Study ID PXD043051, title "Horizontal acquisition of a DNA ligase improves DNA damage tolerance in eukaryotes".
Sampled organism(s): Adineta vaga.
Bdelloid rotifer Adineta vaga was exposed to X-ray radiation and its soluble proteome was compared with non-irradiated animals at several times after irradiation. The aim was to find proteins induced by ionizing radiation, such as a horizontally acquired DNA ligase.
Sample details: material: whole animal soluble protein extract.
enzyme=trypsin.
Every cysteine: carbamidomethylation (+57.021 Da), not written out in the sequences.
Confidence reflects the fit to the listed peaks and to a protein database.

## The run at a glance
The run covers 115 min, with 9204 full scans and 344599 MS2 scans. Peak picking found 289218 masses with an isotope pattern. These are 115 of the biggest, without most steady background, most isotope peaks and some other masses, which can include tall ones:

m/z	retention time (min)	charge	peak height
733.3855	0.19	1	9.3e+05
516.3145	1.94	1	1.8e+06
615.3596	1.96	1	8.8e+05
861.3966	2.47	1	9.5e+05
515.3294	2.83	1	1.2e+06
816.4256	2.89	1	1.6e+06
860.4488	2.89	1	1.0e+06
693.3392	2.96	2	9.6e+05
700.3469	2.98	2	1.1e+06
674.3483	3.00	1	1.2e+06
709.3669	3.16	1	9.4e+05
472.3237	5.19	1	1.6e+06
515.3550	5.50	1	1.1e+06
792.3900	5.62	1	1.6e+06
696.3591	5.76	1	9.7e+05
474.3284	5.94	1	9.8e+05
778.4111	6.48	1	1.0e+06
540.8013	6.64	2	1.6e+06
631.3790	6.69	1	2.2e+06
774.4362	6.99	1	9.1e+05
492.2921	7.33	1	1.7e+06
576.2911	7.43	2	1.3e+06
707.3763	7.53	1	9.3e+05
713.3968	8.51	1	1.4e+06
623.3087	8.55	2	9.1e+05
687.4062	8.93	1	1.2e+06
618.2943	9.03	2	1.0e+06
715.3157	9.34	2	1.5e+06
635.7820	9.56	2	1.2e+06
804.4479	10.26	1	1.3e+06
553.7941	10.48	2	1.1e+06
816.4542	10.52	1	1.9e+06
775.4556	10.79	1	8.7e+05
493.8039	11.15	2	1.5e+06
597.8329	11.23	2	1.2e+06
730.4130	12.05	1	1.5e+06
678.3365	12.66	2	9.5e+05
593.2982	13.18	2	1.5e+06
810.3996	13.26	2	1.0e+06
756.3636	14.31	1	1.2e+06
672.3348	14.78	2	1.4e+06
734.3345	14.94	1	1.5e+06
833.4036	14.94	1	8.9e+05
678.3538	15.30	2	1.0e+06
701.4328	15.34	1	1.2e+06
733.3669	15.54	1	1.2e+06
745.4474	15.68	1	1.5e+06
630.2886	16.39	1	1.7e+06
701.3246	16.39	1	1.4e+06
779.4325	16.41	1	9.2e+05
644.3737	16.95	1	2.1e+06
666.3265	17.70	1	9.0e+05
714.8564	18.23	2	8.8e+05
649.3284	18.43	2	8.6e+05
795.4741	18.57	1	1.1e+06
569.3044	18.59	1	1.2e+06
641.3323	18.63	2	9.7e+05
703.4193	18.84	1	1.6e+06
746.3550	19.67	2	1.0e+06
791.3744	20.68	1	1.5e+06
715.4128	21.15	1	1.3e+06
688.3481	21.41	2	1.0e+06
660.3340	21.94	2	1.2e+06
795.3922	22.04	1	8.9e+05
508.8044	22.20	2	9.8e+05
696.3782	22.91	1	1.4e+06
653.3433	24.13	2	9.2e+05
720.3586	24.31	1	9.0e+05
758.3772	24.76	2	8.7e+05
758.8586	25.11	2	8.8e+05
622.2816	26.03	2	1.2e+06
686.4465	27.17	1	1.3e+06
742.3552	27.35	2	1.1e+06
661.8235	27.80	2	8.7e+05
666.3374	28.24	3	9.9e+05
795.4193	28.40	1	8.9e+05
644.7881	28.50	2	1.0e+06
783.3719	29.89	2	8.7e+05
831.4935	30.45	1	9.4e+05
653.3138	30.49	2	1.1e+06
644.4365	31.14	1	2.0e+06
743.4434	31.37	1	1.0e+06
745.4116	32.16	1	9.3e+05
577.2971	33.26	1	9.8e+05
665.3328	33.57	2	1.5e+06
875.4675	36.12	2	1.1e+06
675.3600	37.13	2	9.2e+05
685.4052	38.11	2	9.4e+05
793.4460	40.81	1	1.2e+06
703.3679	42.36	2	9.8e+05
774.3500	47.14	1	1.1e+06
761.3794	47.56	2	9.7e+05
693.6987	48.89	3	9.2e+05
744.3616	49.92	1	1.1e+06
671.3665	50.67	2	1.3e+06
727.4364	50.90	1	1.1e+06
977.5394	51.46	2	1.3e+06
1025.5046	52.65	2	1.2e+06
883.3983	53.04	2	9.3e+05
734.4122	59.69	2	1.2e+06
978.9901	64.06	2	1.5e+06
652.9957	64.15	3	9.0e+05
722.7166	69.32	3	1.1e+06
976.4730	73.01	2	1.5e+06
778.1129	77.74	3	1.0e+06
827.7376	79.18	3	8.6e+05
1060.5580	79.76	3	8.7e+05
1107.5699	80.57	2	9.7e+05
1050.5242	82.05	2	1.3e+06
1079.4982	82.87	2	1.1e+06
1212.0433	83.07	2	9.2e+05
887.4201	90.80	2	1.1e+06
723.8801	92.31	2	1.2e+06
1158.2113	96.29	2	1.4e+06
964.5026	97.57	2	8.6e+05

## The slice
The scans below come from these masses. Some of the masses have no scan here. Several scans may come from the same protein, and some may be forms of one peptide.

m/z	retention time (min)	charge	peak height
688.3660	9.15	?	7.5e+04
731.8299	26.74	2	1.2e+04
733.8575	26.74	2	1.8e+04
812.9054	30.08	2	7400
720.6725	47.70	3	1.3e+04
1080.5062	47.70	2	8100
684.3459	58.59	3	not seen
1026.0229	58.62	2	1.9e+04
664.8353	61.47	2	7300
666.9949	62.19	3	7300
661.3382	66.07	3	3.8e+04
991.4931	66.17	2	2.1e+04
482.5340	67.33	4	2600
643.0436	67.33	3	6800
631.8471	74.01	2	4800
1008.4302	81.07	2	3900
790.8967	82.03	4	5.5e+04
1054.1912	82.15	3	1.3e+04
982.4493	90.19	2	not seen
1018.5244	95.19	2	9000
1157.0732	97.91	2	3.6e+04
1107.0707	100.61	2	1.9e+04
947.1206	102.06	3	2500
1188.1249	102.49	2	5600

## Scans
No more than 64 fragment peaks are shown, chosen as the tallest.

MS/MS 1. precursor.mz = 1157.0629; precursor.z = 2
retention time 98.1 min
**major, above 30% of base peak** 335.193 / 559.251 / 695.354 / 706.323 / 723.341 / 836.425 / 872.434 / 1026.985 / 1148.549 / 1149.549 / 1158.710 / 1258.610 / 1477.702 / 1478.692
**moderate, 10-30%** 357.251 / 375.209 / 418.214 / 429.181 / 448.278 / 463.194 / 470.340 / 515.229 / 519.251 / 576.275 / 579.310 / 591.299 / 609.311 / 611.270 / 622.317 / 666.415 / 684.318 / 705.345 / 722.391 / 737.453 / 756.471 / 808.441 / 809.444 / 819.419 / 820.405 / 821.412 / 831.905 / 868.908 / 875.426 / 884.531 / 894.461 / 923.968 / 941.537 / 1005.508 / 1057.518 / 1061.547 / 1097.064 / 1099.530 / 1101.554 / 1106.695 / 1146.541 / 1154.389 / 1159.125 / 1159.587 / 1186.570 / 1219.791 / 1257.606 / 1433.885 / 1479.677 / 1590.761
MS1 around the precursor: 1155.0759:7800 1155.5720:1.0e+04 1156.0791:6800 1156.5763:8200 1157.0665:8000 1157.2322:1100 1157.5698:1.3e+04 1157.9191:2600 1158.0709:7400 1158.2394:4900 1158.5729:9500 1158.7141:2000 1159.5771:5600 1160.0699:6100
Ions assigned: none
Best match: no peptide assigned

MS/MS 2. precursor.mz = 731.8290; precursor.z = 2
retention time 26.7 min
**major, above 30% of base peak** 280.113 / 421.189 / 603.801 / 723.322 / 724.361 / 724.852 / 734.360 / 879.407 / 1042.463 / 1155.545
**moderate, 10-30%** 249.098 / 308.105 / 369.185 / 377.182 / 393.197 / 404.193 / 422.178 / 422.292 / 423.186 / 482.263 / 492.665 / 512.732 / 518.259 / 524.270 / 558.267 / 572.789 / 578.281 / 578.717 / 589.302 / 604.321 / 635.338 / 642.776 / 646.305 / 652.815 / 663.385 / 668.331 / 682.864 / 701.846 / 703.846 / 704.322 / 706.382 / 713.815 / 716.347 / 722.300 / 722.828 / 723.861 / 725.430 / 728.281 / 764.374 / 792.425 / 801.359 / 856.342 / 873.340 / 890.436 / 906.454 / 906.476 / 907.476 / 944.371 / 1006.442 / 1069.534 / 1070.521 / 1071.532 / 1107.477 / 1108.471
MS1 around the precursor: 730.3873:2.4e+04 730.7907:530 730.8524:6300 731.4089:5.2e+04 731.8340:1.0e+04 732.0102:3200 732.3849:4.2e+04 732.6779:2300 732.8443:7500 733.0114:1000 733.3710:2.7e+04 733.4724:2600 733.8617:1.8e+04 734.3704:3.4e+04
Ions assigned: 280.11: a2; 308.11: b2; 393.20: a3; 421.19: b3; 512.73: y9-H2O²⁺; 578.28: y10²⁺; 635.34: y6; 722.83: precursor-H2O²⁺; 723.32: precursor-NH3²⁺; 764.37: y7; 879.41: y8; 1042.46: y9; 1155.55: y10
Best match: CFLYDESDGTKK
Est. probability: 90%
Close rivals: none
Source protein: ubiquitinyl hydrolase 1 (JYZ213_LOCUS23736, A0A814S971, Adineta steineri)

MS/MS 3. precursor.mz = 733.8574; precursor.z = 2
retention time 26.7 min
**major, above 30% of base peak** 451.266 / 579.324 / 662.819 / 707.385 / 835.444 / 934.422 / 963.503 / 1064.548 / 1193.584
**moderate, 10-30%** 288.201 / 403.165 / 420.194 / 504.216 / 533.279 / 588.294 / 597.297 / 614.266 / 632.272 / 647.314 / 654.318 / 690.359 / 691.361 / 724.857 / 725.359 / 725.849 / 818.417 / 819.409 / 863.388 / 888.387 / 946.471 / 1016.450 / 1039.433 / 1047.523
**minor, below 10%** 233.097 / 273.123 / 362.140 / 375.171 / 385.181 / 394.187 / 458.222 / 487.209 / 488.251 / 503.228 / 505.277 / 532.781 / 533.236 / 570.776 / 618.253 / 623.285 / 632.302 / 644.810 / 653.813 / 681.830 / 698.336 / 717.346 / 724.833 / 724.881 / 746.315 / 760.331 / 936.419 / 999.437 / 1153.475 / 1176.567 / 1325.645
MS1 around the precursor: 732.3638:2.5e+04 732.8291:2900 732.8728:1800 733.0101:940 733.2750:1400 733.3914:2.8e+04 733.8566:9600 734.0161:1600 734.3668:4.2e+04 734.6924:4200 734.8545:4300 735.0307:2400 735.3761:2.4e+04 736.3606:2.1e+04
Ions assigned: 288.20: y2; 362.14: internal MET; 375.17: a4; 385.18: internal QQQ; 403.17: b4; 451.27: y3; 504.22: b5; 532.78: y8²⁺; 579.32: y4; 588.29: y9-H2O²⁺; 597.30: y9²⁺; 614.27: b6-H2O; 632.27: b6; 653.81: y10-H2O²⁺; 662.82: y10²⁺; 690.36: y5-NH3; 698.34: y11²⁺; 707.39: y5; 724.86: precursor-H2O²⁺; 725.36: precursor-H2O²⁺ M+1; 760.33: b7; 818.42: y6-NH3; 835.44: y6; 888.39: b8; 946.47: y7-NH3; 963.50: y7; 1016.45: b9; 1047.52: y8-NH3; 1064.55: y8; 1176.57: y9-NH3; 1193.58: y9
Best match: AAMETQQQQYLR
Est. probability: 99%
Close rivals: none
Source protein: a variant or close relative of HECT-type E3 ubiquitin transferase (VCS650_LOCUS18179, A0A814LHL2, Adineta steineri)

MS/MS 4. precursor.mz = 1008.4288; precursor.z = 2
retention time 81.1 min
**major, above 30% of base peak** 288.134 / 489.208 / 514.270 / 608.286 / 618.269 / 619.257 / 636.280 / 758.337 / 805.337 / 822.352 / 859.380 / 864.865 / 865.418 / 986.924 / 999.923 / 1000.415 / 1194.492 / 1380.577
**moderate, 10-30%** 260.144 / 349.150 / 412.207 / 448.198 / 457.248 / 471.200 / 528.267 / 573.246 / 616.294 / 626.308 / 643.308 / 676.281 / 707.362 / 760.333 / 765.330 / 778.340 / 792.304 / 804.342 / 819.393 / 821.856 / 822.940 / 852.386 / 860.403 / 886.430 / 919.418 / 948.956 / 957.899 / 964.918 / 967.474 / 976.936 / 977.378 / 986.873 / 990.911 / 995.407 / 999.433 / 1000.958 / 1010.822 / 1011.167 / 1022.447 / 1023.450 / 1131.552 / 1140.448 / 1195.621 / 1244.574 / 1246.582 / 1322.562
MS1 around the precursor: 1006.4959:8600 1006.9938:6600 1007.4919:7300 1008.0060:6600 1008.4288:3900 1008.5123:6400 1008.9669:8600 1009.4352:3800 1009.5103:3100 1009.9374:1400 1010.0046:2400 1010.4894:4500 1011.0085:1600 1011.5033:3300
Ions assigned: 260.14: a2; 288.13: b2; 349.15: internal SNF; 448.20: internal NFW; 457.25: y3; 471.20: b4-H2O; 489.21: b4; 514.27: y4; 608.29: a5; 618.27: b5-H2O; 619.26: b5-NH3; 636.28: b5; 643.31: y5; 758.34: y6; 804.34: b6-H2O; 805.34: b6-NH3; 822.35: b6; 859.38: y7; 864.87: y14²⁺; 957.90: y15²⁺; 977.38: b8-NH3; 999.43: precursor-H2O²⁺; 999.92: precursor-NH3²⁺; 1022.45: y8; 1023.45: y8 M+1; 1140.45: b9-NH3; 1194.49: y10; 1380.58: y11
Best match: TWSNFWGDYTDEGFYK
Est. probability: 99%
Close rivals: none
Source protein: Calponin-homology (CH) domain-containing protein (IZO911_LOCUS37459, A0A815I4S9, Adineta steineri)

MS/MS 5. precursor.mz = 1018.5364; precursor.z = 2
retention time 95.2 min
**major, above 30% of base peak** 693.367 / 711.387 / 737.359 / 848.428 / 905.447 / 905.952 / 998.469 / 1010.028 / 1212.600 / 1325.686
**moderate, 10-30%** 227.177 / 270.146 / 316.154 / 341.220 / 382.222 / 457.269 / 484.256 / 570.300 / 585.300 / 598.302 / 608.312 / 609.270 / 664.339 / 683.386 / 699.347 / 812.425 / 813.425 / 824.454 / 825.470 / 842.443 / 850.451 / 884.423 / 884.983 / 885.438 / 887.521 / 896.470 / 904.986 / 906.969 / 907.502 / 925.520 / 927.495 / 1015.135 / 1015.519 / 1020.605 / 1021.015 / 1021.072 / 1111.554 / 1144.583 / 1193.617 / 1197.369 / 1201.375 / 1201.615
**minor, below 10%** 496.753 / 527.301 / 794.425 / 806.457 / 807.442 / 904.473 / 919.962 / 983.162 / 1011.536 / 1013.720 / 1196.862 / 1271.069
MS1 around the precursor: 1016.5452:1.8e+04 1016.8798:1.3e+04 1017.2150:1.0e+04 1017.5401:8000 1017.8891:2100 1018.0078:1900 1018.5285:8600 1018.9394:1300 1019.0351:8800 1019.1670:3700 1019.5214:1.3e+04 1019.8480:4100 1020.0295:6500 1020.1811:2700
Ions assigned: 227.18: b2; 341.22: b3; 484.26: internal PSWL; 585.30: internal PSWLT; 598.30: y11-NH3²⁺; 608.31: y6; 683.39: a6; 693.37: b6-H2O; 711.39: b6; 737.36: y7; 806.46: b7-H2O; 807.44: b7-NH3; 824.45: b7; 848.43: y15²⁺; 884.42: y8; 905.45: y16²⁺; 905.95: y16²⁺ M+1; 907.50: b8-H2O; 925.52: b8; 998.47: y9; 1010.03: precursor-NH3²⁺; 1020.61: b9-H2O; 1111.55: y10; 1212.60: y11; 1325.69: y12
Best match: IINPSWLTINFESAFGAR
Est. probability: 99%
Close rivals: none
Source protein: a variant or close relative of HECT-type E3 ubiquitin transferase (VCS650_LOCUS18179, A0A814LHL2, Adineta steineri)

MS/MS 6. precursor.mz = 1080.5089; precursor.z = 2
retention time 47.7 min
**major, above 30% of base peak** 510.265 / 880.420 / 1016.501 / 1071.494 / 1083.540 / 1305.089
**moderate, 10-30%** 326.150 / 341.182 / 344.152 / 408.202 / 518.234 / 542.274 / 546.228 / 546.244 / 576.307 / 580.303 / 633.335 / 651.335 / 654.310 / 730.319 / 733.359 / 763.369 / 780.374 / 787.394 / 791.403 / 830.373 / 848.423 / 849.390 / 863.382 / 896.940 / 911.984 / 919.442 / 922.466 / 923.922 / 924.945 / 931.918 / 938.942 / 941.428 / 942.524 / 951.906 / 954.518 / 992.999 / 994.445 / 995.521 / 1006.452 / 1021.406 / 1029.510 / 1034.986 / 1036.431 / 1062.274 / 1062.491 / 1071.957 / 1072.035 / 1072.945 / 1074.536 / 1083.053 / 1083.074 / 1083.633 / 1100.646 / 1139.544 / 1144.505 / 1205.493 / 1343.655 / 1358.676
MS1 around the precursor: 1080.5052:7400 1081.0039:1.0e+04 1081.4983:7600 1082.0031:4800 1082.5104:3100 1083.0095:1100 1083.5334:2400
Ions assigned: 344.15: y3-NH3; 633.34: b6-H2O; 651.34: b6; 733.36: y7-H2O; 780.37: b7; 848.42: y8; 880.42: y16²⁺; 919.44: y9; 923.92: y17²⁺; 1016.50: y10; 1071.49: precursor-H2O²⁺; 1144.51: b10
Best match: EALSHLECFGPAPTTTSADR
Est. probability: 90%
Close rivals: none
Source protein: a variant or close relative of HECT-type E3 ubiquitin transferase (VCS650_LOCUS18179, A0A814LHL2, Adineta steineri)

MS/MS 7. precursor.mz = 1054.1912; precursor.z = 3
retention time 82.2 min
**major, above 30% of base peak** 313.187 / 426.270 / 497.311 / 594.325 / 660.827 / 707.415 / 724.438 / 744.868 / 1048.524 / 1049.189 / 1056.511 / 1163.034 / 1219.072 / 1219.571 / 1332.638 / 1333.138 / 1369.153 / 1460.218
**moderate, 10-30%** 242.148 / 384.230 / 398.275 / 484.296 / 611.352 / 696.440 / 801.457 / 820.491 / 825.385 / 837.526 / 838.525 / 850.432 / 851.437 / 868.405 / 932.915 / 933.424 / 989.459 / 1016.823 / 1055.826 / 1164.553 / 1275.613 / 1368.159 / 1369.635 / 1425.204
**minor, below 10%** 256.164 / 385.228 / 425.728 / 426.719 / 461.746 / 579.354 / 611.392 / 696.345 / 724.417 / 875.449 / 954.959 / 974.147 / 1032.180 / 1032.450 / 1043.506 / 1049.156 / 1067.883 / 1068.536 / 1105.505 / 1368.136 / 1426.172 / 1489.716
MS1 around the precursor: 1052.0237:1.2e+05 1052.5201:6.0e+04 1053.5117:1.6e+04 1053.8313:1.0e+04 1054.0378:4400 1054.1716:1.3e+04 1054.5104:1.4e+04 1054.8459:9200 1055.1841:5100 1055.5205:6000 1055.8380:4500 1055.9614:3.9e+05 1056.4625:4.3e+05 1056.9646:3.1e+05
Ions assigned: 242.15: b2; 256.16: internal ALA; 313.19: b3; 398.28: a4; 426.27: b4; 497.31: b5; 594.33: b6-NH3; 611.35: b6; 660.83: y12²⁺; 696.35: y13²⁺; 696.44: a7; 707.42: b7-NH3; 724.44: b7; 744.87: y14²⁺; 820.49: b8-NH3; 837.53: b8; 850.43: y7; 868.41: y16²⁺; 932.92: y17²⁺; 933.42: y17²⁺ M+1; 989.46: y18²⁺; 1048.52: precursor-NH3³⁺; 1105.51: y20²⁺; 1219.07: y22²⁺; 1219.57: y22²⁺ M+1; 1275.61: y23²⁺; 1332.64: y24²⁺; 1333.14: y24²⁺ M+1; 1368.16: y25²⁺; 1460.22: y27²⁺
Best match: LQALANIINTMIESCPAPNTSAPQQGQHR
Est. probability: 99%
Close rivals: none
Source protein: a variant or close relative of HECT-type E3 ubiquitin transferase (VCS650_LOCUS18179, A0A814LHL2, Adineta steineri)

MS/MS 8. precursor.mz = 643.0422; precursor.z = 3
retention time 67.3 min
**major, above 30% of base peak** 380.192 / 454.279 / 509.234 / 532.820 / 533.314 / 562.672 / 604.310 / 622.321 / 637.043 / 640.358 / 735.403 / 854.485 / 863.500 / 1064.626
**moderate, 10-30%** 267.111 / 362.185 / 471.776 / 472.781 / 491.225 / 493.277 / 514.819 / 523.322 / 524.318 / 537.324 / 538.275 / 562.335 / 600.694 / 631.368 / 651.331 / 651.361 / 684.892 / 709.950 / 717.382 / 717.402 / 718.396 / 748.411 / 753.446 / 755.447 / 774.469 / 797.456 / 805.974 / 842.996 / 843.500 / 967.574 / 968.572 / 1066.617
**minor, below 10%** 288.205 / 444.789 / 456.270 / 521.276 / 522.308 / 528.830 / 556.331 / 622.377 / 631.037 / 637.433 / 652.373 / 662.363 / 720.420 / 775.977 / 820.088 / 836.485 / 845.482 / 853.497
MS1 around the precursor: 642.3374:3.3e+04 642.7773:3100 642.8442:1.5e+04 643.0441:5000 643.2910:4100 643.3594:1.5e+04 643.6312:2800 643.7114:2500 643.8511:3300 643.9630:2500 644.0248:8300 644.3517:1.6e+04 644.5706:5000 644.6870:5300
Ions assigned: 267.11: internal HE; 362.19: b3-H2O; 380.19: b3; 454.28: y4; 471.78: b8-H2O²⁺; 491.23: b4-H2O; 493.28: internal LHEL; 509.23: b4; 532.82: y9²⁺; 537.32: b9²⁺; 538.28: internal TIWH; 562.34: y14³⁺; 604.31: b5-H2O; 622.32: b5; 637.04: precursor-H2O³⁺; 640.36: y5; 709.95: y12²⁺; 717.40: b6-H2O; 735.40: b6; 748.41: internal PITIWH; 753.45: y6; 774.47: y13²⁺; 797.46: b13-NH3²⁺; 836.49: y7-H2O; 843.00: y14²⁺; 843.50: y14²⁺ M+1; 845.48: b7-H2O; 853.50: b14-H2O²⁺; 854.49: y7; 863.50: b7; 967.57: y8; 1064.63: y9
Best match: ELHELLKPITIWHIGK
Est. probability: 99%
Close rivals: none
Source protein: a variant or close relative of HECT-type E3 ubiquitin transferase (VCS650_LOCUS18179, A0A814LHL2, Adineta steineri)

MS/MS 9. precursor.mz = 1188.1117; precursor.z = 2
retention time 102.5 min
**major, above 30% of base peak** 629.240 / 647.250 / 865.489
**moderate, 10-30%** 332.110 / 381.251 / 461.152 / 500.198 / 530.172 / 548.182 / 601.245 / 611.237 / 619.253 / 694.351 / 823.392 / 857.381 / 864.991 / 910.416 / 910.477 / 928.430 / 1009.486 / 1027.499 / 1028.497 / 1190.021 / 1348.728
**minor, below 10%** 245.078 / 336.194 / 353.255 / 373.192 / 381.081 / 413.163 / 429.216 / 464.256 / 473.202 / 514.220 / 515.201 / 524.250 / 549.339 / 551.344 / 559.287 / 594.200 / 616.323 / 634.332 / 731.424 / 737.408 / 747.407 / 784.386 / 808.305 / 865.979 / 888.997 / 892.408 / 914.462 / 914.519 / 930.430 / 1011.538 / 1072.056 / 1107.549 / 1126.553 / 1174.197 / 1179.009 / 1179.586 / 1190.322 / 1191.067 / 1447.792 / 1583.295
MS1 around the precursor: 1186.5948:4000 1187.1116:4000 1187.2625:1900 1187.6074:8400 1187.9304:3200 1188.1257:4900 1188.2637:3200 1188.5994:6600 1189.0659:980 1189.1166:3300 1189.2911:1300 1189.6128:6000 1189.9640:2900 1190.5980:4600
Ions assigned: 245.08: internal ED; 332.11: b3; 381.25: internal VPIA; 461.15: b4; 530.17: b5-H2O; 548.18: b5; 616.32: y5-H2O; 619.25: a6; 629.24: b6-H2O; 634.33: y5; 647.25: b6; 747.41: y6; 857.38: b8; 864.99: y15²⁺; 865.49: y15²⁺ M+1; 910.42: b9-H2O; 910.48: y7; 914.52: y16²⁺; 928.43: b9; 1009.49: b10-H2O; 1027.50: b10; 1028.50: b10 M+1; 1179.59: precursor-NH3²⁺; 1348.73: y11; 1447.79: y12
Best match: SEDESVPIAVPLLDYITNVMR(me)
Est. probability: 80%
Close rivals: something else (20%)
Source protein: a variant or close relative of HECT-type E3 ubiquitin transferase (VCS650_LOCUS18179, A0A814LHL2, Adineta steineri), if the peptide is right

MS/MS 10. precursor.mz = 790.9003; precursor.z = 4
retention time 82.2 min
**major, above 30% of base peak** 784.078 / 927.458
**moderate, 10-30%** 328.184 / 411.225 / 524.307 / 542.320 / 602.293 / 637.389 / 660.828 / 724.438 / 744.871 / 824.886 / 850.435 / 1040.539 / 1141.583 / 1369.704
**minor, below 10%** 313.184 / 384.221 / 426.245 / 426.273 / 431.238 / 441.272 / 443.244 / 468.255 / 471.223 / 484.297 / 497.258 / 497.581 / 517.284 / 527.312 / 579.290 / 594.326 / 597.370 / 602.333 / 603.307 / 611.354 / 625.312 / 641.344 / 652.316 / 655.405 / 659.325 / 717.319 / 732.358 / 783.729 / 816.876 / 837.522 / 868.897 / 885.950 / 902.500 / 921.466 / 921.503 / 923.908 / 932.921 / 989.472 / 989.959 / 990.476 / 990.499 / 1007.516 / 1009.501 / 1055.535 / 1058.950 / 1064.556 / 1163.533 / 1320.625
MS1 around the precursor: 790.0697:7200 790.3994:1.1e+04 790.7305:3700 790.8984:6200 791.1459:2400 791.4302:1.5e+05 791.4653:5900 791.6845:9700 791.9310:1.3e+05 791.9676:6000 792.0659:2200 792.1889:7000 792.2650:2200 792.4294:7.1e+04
Same neutral mass as scan 7, at another charge and at about the same time. Shared peaks include that scan's b6, b7, b8, y7, y12²⁺, y14²⁺, y17²⁺ and y18²⁺.
Ions assigned: 313.18: b3; 426.27: b4; 471.22: internal PNTSA; 497.26: y4; 594.33: b6-NH3; 611.35: b6; 625.31: y5; 652.32: y12-NH3²⁺; 660.83: y12²⁺; 724.44: b7; 744.87: y14²⁺; 824.89: y15²⁺; 837.52: b8; 850.44: y7; 921.47: y8; 923.91: y17-H2O²⁺; 932.92: y17²⁺; 989.47: y18²⁺; 990.48: y9-H2O; 1320.63: y12
Best match: LQALANIINTMIESCPAPNTSAPQQGQHR
Est. probability: 99%
Close rivals: none
Source protein: a variant or close relative of HECT-type E3 ubiquitin transferase (VCS650_LOCUS18179, A0A814LHL2, Adineta steineri)
Probably co-isolated: IVDITLPLDYYTR, 2+, precursor 791.43. Ions: 441.27: b4; 542.32: b5; 602.29: y4; 655.41: b6; 717.32: y5; 927.46: y7; 1040.54: y8; 1369.70: y11

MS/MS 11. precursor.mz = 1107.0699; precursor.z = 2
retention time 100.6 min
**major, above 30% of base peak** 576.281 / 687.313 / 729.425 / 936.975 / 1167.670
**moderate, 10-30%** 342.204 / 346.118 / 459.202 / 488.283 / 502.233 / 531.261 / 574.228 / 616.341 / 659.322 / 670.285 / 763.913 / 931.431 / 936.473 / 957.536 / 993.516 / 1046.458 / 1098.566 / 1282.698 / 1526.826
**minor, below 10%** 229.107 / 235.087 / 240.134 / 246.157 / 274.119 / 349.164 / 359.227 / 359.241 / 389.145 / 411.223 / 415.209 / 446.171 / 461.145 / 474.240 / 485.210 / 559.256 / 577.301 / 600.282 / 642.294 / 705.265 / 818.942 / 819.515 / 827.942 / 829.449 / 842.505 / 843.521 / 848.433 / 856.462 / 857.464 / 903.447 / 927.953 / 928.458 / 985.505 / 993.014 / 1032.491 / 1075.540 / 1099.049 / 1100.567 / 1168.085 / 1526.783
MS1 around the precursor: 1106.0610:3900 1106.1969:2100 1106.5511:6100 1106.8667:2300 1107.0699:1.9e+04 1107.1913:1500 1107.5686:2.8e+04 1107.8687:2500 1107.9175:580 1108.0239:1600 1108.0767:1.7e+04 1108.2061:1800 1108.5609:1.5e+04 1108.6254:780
Ions assigned: 246.16: y2; 342.20: b3; 346.12: internal CGQ; 359.24: y3; 459.20: internal ICGQ; 474.24: a4; 488.28: y4; 502.23: b4; 531.26: a5; 559.26: b5; 616.34: y5; 659.32: a6; 670.29: b6-NH3; 687.31: b6; 729.43: y6; 763.91: y13²⁺; 818.94: y14-H2O²⁺; 827.94: y14²⁺; 842.51: y7; 856.46: y15²⁺; 927.95: y16-NH3²⁺; 928.46: y16-NH3²⁺ M+1; 931.43: b8; 936.47: y16²⁺; 936.98: y16²⁺ M+1; 957.54: y8; 993.01: y17²⁺; 1046.46: b9; 1098.57: precursor-NH3²⁺; 1167.67: y10; 1282.70: y11; 1526.83: y13
Best match: DIICGQPFDPIDILQEIAR
Est. probability: 99%
Close rivals: none
Source protein: ubiquitinyl hydrolase 1 (JYZ213_LOCUS23736, A0A814S971, Adineta steineri)

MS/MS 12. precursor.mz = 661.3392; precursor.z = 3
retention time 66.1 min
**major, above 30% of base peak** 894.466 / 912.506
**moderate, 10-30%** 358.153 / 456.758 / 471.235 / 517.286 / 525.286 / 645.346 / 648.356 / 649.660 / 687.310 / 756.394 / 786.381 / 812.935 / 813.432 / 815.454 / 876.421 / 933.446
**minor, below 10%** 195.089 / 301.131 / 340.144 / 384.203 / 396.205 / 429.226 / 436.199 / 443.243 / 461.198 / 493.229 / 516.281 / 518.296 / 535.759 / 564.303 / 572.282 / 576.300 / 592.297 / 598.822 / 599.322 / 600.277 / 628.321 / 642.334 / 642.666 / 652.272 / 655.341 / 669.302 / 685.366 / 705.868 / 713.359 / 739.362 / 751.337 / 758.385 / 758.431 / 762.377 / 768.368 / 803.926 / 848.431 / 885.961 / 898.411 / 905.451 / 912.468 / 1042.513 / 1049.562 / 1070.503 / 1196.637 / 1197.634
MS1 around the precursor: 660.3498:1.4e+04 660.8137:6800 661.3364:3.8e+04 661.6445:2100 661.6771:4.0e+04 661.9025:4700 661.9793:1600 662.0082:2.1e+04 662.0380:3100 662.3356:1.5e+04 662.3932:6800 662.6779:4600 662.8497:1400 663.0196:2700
Ions assigned: 195.09: b2; 301.13: internal HY; 340.14: b3-H2O; 358.15: b3; 384.20: internal VFH; 443.24: y3-NH3; 456.76: y8²⁺; 471.24: b4; 493.23: internal YITD; 517.29: y4; 525.29: y9²⁺; 535.76: b9²⁺; 572.28: b5; 598.82: y10²⁺; 599.32: y10²⁺ M+1; 628.32: y5-NH3; 642.33: y16³⁺; 642.67: y16³⁺ M+1; 645.35: y5; 648.36: y11²⁺; 655.34: precursor-H2O³⁺; 669.30: b6-H2O; 687.31: b6; 705.87: y12²⁺; 756.39: y13²⁺; 758.39: a7; 758.43: y6; 768.37: b7-H2O; 786.38: b7; 803.93: y14-H2O²⁺; 812.94: y14²⁺; 813.43: y14²⁺ M+1; 815.45: y7; 885.96: y15-NH3²⁺; 894.47: y15²⁺; 905.45: a8; 912.51: y8; 933.45: b8; 1042.51: a9; 1049.56: y9; 1070.50: b9; 1196.64: y10; 1197.63: y10 M+1
Best match: GHYITDVFHPGLQGWVR
Est. probability: 99%
Close rivals: none
Source protein: ubiquitinyl hydrolase 1 (JYZ213_LOCUS23736, A0A814S971, Adineta steineri)

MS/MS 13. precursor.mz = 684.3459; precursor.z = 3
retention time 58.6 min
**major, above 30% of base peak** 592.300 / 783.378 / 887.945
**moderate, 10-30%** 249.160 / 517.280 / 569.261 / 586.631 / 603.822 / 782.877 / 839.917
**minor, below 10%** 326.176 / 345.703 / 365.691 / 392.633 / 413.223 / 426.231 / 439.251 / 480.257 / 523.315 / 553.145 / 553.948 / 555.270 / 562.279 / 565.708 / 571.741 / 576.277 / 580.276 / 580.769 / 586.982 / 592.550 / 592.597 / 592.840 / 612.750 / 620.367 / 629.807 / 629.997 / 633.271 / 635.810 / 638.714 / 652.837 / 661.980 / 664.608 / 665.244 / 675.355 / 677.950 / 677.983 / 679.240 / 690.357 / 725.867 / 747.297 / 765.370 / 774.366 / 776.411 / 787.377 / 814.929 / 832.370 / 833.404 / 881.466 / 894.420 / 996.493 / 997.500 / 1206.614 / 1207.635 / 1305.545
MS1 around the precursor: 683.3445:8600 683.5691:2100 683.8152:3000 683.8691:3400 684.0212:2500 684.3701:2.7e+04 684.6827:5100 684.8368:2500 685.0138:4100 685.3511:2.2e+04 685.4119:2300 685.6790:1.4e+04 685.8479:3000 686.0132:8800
Ions assigned: none
Best match: unknown

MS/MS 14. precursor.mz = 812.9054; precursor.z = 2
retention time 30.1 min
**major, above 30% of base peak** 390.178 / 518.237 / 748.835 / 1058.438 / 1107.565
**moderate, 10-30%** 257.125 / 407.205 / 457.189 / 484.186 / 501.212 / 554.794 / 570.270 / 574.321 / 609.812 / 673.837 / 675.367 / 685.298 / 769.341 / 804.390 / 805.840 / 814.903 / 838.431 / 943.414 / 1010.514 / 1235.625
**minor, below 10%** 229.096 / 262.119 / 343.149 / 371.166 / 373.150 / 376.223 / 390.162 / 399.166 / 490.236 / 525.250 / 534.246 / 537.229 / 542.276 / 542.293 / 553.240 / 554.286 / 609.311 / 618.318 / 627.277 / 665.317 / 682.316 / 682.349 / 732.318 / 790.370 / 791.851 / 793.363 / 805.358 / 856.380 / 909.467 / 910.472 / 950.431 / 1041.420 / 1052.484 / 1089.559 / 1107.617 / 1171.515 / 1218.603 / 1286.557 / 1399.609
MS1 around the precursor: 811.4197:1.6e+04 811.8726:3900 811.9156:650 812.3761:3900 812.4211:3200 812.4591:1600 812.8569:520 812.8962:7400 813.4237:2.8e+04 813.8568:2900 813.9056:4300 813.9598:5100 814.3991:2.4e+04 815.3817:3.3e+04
Ions assigned: 257.13: internal QQ; 262.12: b2; 371.17: internal NQQ; 373.15: b3-NH3; 376.22: y4; 390.18: b3; 501.21: b4-NH3; 518.24: b4; 554.29: y11²⁺; 574.32: y6; 609.31: y12-H2O²⁺; 609.81: y12-H2O²⁺ M+1; 618.32: y12²⁺; 673.84: y13-NH3²⁺; 675.37: y7; 682.35: y13²⁺; 804.39: precursor-NH3²⁺; 838.43: y8; 909.47: y9; 950.43: b8; 1010.51: y10; 1089.56: y11-H2O; 1107.57: y11; 1218.60: y12-NH3; 1235.63: y12
Best match: FNQQPTAYTPTASAK
Est. probability: 99%
Close rivals: none
Source protein: a variant or close relative of HECT-type E3 ubiquitin transferase (VCS650_LOCUS18179, A0A814LHL2, Adineta steineri)

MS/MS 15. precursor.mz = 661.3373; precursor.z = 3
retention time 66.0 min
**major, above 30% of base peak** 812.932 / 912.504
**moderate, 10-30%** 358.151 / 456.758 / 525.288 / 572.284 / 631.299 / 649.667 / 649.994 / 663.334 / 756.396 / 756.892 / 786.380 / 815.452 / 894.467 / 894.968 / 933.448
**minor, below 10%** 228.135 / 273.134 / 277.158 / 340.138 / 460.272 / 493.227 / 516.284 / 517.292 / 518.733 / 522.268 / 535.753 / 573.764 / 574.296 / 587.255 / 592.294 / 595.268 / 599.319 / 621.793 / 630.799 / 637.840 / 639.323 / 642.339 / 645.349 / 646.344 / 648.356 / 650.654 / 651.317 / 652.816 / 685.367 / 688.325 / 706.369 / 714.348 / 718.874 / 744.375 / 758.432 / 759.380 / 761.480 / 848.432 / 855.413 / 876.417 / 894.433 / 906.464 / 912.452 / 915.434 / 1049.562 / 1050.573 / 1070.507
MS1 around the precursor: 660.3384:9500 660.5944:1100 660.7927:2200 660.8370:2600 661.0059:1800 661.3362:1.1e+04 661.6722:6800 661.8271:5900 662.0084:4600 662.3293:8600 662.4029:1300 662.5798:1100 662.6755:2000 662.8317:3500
The same precursor as scan 12 and at about the same time. The peaks in common include scan 12's y8, y8²⁺, y9, y9²⁺, y11²⁺, y13²⁺, y14²⁺ and y15²⁺.
Ions assigned: 277.16: internal YI; 340.14: b3-H2O; 358.15: b3; 456.76: y8²⁺; 460.27: y3; 493.23: internal YITD; 517.29: y4; 525.29: y9²⁺; 535.75: b9²⁺; 572.28: b5; 639.32: internal PGLQGW; 645.35: y5; 648.36: y11²⁺; 756.40: y13²⁺; 756.89: y13²⁺ M+1; 758.43: y6; 786.38: b7; 812.93: y14²⁺; 815.45: y7; 894.47: y15²⁺; 894.97: y15²⁺ M+1; 912.50: y8; 915.43: b8-H2O; 933.45: b8; 1049.56: y9; 1070.51: b9
Best match: GHYITDVFHPGLQGWVR
Est. probability: 99%
Close rivals: none
Source protein: ubiquitinyl hydrolase 1 (JYZ213_LOCUS23736, A0A814S971, Adineta steineri)

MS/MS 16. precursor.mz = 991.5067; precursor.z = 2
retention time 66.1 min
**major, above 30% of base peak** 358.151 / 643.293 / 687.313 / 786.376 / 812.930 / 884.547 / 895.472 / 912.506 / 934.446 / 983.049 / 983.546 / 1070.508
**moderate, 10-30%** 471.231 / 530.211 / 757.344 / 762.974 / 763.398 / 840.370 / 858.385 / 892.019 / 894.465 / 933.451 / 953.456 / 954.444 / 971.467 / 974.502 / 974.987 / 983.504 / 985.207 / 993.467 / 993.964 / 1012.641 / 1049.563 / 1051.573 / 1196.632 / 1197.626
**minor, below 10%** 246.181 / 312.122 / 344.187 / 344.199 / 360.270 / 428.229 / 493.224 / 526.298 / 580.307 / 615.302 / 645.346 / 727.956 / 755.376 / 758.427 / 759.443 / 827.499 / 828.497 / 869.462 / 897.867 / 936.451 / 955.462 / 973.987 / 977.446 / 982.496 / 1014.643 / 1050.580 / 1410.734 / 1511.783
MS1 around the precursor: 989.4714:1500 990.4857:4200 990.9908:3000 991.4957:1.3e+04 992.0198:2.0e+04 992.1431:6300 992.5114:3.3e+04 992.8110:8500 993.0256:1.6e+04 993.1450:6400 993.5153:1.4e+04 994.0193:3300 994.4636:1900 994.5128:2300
Same neutral mass as scan 12, at another charge and at about the same time. Shared peaks include scan 12's b9, y5, y6, y8, y9, y10, y14²⁺ and y15²⁺.
Ions assigned: 358.15: b3; 471.23: b4; 645.35: y5; 687.31: b6; 758.43: y6; 786.38: b7; 812.93: y14²⁺; 894.47: y15²⁺; 895.47: y8-NH3; 912.51: y8; 933.45: b8; 982.50: precursor-H2O²⁺; 1049.56: y9; 1070.51: b9; 1196.63: y10; 1410.73: y12; 1511.78: y13
Best match: GHYITDVFHPGLQGWVR
Est. probability: 99%
Close rivals: none
Source protein: ubiquitinyl hydrolase 1 (JYZ213_LOCUS23736, A0A814S971, Adineta steineri)
Probably co-isolated: EAEEALNTLKPSELVIVK, 2+, precursor 992.06. Ions: 246.18: y2; 530.21: b5; 643.29: b6; 858.39: b8; 884.55: y8; 971.47: b9; 1012.64: y9

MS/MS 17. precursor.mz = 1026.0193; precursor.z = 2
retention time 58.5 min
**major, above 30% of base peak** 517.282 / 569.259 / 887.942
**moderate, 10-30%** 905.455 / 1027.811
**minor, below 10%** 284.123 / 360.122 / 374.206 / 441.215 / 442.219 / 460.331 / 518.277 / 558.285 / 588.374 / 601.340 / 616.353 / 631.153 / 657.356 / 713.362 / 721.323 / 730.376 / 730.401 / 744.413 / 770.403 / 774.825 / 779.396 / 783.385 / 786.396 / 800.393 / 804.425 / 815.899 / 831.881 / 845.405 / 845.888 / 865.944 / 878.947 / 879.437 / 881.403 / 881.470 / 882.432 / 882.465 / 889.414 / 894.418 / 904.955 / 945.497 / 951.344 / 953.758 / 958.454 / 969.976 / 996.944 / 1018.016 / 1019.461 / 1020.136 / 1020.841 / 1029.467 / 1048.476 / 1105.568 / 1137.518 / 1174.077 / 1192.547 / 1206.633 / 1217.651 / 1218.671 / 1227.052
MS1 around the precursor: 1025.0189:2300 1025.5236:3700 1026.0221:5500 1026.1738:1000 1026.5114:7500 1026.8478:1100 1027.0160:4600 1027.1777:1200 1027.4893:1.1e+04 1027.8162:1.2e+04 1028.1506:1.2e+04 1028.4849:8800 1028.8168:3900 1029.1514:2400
Ions assigned: none
Best match: unidentified

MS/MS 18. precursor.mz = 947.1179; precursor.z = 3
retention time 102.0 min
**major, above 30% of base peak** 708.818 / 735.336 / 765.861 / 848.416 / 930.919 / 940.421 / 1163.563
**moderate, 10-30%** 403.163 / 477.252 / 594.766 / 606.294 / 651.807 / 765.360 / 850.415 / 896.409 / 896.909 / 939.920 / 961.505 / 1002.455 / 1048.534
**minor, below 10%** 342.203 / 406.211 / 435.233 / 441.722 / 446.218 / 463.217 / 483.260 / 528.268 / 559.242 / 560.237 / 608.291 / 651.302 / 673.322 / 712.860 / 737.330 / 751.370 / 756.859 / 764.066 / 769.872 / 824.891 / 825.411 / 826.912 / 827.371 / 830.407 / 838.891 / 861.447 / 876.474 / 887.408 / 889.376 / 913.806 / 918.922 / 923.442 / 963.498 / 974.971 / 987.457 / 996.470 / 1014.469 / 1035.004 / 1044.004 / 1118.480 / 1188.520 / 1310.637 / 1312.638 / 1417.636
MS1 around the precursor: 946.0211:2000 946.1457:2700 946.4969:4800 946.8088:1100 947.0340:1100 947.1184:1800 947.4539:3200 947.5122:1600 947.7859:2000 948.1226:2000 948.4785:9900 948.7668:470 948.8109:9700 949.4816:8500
Ions assigned: 342.20: internal LDL; 403.16: b3; 406.21: y3; 463.22: internal LFDS; 477.25: y4; 559.24: b8²⁺; 594.77: b9²⁺; 606.29: y5; 651.30: b10²⁺; 651.81: b10²⁺ M+1; 708.82: b11²⁺; 735.34: y6; 765.36: b12²⁺; 769.87: y13²⁺; 830.41: y7-H2O; 838.89: b13²⁺; 848.42: y7; 887.41: b14-H2O²⁺; 889.38: b6; 896.41: b14²⁺; 930.92: b15-H2O²⁺; 939.92: b15²⁺; 940.42: b15²⁺ M+1; 961.51: y8; 987.46: b16-H2O²⁺; 996.47: b16²⁺; 1002.46: b7; 1044.00: b17-H2O²⁺; 1048.53: y9; 1163.56: y10; 1188.52: b9; 1310.64: y11
Best match: CELYHWIDALDLFDSILEEACVK
Est. probability: 99%
Close rivals: none
Source protein: a variant or close relative of HECT-type E3 ubiquitin transferase (VCS650_LOCUS18179, A0A814LHL2, Adineta steineri)

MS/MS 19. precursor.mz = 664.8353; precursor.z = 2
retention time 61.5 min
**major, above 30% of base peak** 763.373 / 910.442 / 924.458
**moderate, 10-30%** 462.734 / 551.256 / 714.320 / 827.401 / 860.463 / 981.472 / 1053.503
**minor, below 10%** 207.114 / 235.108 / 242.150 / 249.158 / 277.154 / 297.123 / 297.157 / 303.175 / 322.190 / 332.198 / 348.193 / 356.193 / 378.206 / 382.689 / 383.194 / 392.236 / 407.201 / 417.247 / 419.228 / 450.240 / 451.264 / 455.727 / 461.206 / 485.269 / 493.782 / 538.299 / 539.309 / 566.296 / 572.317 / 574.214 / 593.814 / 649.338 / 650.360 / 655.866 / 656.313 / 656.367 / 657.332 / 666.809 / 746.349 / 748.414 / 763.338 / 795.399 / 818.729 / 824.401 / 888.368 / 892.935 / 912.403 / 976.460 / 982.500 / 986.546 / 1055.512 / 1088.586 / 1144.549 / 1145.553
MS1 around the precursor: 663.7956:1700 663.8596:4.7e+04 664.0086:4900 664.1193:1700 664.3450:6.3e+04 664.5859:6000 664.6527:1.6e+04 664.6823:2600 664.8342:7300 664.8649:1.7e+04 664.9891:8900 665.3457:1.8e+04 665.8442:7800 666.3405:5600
Ions assigned: none
Best match: no reliable match

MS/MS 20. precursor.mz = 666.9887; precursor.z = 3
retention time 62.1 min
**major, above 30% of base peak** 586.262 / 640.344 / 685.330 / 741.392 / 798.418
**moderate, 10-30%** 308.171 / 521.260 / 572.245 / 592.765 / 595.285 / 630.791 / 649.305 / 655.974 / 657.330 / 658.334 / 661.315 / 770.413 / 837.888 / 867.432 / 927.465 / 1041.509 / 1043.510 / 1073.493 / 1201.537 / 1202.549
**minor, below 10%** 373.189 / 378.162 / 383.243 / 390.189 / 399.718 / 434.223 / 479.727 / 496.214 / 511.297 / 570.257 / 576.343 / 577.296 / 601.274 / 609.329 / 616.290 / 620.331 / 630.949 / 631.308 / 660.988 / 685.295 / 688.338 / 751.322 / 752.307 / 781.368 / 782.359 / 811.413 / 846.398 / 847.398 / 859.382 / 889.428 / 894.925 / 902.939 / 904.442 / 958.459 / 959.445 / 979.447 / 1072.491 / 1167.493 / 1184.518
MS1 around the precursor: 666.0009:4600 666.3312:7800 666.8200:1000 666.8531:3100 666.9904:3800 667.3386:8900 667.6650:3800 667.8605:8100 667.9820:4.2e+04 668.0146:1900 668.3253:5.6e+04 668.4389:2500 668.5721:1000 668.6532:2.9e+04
Ions assigned: 308.17: b3; 373.19: internal VLC; 383.24: y3; 399.72: b7²⁺; 479.73: b8²⁺; 496.21: internal TEQH; 511.30: y4; 521.26: y8²⁺; 586.26: b5; 592.77: y9-NH3²⁺; 601.27: y9²⁺; 640.34: y5; 649.31: y10-NH3²⁺; 660.99: precursor-H2O³⁺; 661.32: precursor-NH3³⁺; 685.33: b6; 741.39: y6; 798.42: b7; 837.89: y13-NH3²⁺; 846.40: y13²⁺; 902.94: y14²⁺; 927.47: y7; 958.46: b8; 1041.51: y8; 1072.49: b9; 1073.49: b9 M+1; 1184.52: y9-NH3; 1201.54: y9; 1202.55: y9 M+1
Best match: GHIYDVLCNWTEQHVK
Est. probability: 75%
Close rivals: something else (25%)

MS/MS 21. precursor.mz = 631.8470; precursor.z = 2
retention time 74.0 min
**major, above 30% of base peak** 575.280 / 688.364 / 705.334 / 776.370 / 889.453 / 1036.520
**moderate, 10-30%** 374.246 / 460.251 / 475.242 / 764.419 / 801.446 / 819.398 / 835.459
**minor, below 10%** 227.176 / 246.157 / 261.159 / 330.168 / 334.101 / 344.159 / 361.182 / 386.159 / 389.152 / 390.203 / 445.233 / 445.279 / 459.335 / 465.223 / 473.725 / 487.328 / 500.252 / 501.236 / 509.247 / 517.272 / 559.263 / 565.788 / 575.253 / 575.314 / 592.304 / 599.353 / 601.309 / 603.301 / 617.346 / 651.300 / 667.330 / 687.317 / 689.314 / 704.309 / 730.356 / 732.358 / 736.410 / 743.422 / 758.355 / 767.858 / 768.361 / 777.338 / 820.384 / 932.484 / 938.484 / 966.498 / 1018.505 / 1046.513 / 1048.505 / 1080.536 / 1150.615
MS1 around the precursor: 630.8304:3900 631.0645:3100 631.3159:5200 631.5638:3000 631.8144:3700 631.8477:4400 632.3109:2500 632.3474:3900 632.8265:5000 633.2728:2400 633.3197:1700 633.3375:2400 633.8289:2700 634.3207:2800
Ions assigned: 227.18: b2; 261.16: internal IF; 374.25: b3; 445.23: y8²⁺; 445.28: internal IFLA; 459.34: a4; 475.24: y4; 487.33: b4; 559.26: y5-NH3; 575.31: y10²⁺; 687.32: y6-H2O; 705.33: y6; 758.36: y7-H2O; 776.37: y7; 889.45: y8; 1018.51: y9-H2O; 1036.52: y9
Best match: LIFLAETWGGR
Est. probability: 99%
Close rivals: none
Source protein: HECT-type E3 ubiquitin transferase (VCS650_LOCUS18179, A0A814LHL2, Adineta steineri)

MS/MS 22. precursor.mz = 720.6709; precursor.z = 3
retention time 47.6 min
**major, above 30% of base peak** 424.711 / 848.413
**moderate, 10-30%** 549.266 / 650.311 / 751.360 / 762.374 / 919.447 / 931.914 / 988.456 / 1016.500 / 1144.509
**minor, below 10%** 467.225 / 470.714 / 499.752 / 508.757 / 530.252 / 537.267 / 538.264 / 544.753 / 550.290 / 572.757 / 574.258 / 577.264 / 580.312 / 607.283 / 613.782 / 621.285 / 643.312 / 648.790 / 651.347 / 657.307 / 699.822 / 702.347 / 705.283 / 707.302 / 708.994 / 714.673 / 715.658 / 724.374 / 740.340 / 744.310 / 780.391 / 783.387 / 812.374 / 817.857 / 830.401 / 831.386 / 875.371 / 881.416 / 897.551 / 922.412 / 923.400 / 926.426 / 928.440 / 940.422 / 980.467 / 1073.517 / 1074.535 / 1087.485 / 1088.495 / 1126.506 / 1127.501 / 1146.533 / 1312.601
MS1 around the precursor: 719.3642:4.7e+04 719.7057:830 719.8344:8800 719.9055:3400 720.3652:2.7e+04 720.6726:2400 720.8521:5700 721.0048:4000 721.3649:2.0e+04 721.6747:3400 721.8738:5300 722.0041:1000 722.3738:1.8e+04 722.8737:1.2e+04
Same neutral mass as scan 6, at another charge and at about the same time. Recurring here: scan 6's b6, b7, b10, y8, y9 and y10.
Ions assigned: 424.71: y8²⁺; 467.23: internal SHLE; 470.71: b8²⁺; 499.75: y10-H2O²⁺; 508.76: y10²⁺; 537.27: y11²⁺; 538.26: b5; 549.27: y5; 572.76: b10²⁺; 621.29: b11²⁺; 650.31: y6; 651.35: b6; 714.67: precursor-H2O³⁺; 751.36: y7; 762.37: b7-H2O; 780.39: b7; 830.40: y8-H2O; 831.39: y8-NH3; 848.41: y8; 919.45: y9; 922.41: b8-H2O; 940.42: b8; 980.47: y18²⁺; 1016.50: y10; 1073.52: y11; 1087.49: b9; 1088.50: b9 M+1; 1126.51: b10-H2O; 1144.51: b10; 1312.60: b12
Best match: EALSHLECFGPAPTTTSADR
Est. probability: 99%
Close rivals: none
Source protein: a variant or close relative of HECT-type E3 ubiquitin transferase (VCS650_LOCUS18179, A0A814LHL2, Adineta steineri)

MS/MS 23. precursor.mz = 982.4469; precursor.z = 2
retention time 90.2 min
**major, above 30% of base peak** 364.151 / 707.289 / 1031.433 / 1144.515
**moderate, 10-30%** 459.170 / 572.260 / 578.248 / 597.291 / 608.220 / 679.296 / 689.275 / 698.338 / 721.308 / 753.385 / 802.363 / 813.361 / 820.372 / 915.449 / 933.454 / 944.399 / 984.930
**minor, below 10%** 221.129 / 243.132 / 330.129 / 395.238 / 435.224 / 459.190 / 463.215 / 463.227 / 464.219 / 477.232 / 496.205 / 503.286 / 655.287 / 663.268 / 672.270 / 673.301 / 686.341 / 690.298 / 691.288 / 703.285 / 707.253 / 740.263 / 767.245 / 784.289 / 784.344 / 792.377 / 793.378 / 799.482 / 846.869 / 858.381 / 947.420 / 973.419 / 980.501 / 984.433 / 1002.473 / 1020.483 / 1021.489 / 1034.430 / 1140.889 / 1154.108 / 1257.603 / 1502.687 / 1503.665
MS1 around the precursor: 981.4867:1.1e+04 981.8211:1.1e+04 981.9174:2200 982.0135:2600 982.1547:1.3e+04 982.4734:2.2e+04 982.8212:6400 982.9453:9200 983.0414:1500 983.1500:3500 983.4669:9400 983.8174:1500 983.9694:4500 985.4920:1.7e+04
Ions assigned: 221.13: a2; 243.13: internal EI; 330.13: internal DVD; 364.15: b3; 435.22: a4; 459.17: internal DVDE; 463.22: b4; 578.25: b5; 597.29: y5; 679.30: a6; 689.28: b6-H2O; 698.34: y6; 707.29: b6; 792.38: a7; 802.36: b7-H2O; 813.36: y7; 820.37: b7; 858.38: y15²⁺; 915.45: b8-H2O; 933.45: b8; 944.40: y8; 1002.47: b9-H2O; 1020.48: b9; 1021.49: b9 M+1; 1031.43: y9; 1144.52: y10; 1257.60: y11
Best match: TFDVDEIISMDTSDFTK
Est. probability: 99%
Close rivals: none
Source protein: a variant or close relative of HECT-type E3 ubiquitin transferase (VCS650_LOCUS18179, A0A814LHL2, Adineta steineri)

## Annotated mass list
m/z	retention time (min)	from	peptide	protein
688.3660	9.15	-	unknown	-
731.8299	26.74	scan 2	CFLYDESDGTKK	ubiquitinyl hydrolase 1 (A0A814S971)
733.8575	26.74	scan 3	AAMETQQQQYLR	a variant or close relative of HECT-type E3 ubiquitin transferase (A0A814LHL2)
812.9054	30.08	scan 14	FNQQPTAYTPTASAK	a variant or close relative of HECT-type E3 ubiquitin transferase (A0A814LHL2)
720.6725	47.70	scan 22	EALSHLECFGPAPTTTSADR	a variant or close relative of HECT-type E3 ubiquitin transferase (A0A814LHL2)
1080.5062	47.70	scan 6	EALSHLECFGPAPTTTSADR	a variant or close relative of HECT-type E3 ubiquitin transferase (A0A814LHL2)
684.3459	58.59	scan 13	unknown	-
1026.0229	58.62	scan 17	unknown	-
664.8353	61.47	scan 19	unknown	-
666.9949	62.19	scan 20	GHIYDVLCNWTEQHVK (uncertain)	-
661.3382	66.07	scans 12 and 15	GHYITDVFHPGLQGWVR	ubiquitinyl hydrolase 1 (A0A814S971)
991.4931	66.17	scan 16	GHYITDVFHPGLQGWVR	ubiquitinyl hydrolase 1 (A0A814S971)
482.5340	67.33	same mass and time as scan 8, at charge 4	ELHELLKPITIWHIGK	a variant or close relative of HECT-type E3 ubiquitin transferase (A0A814LHL2)
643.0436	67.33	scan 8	ELHELLKPITIWHIGK	a variant or close relative of HECT-type E3 ubiquitin transferase (A0A814LHL2)
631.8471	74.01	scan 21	LIFLAETWGGR	HECT-type E3 ubiquitin transferase (A0A814LHL2)
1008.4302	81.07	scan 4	TWSNFWGDYTDEGFYK	Calponin-homology (CH) domain-containing protein (A0A815I4S9)
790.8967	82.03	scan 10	LQALANIINTMIESCPAPNTSAPQQGQHR	a variant or close relative of HECT-type E3 ubiquitin transferase (A0A814LHL2)
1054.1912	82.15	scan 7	LQALANIINTMIESCPAPNTSAPQQGQHR	a variant or close relative of HECT-type E3 ubiquitin transferase (A0A814LHL2)
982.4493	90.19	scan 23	TFDVDEIISMDTSDFTK	a variant or close relative of HECT-type E3 ubiquitin transferase (A0A814LHL2)
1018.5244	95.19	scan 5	IINPSWLTINFESAFGAR	a variant or close relative of HECT-type E3 ubiquitin transferase (A0A814LHL2)
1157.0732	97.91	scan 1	unknown	-
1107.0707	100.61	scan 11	DIICGQPFDPIDILQEIAR	ubiquitinyl hydrolase 1 (A0A814S971)
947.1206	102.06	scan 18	CELYHWIDALDLFDSILEEACVK	a variant or close relative of HECT-type E3 ubiquitin transferase (A0A814LHL2)
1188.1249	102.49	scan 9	SEDESVPIAVPLLDYITNVMR(me) (uncertain)	a variant or close relative of HECT-type E3 ubiquitin transferase (A0A814LHL2), if the peptide is right

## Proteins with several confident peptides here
- Scans 2, 11, 12, 15 and 16: 3 peptides of ubiquitinyl hydrolase 1 (JYZ213_LOCUS23736, A0A814S971, Adineta steineri). These scans cover residues 823-841, 1058-1069 and 1115-1131 of its 1345 residues.
- Scans 3, 5, 6, 7, 8, 10, 14, 18, 21, 22 and 23: 9 peptides of HECT-type E3 ubiquitin transferase (VCS650_LOCUS18179, A0A814LHL2, Adineta steineri) or of its close relatives. Scan 9 may belong here too.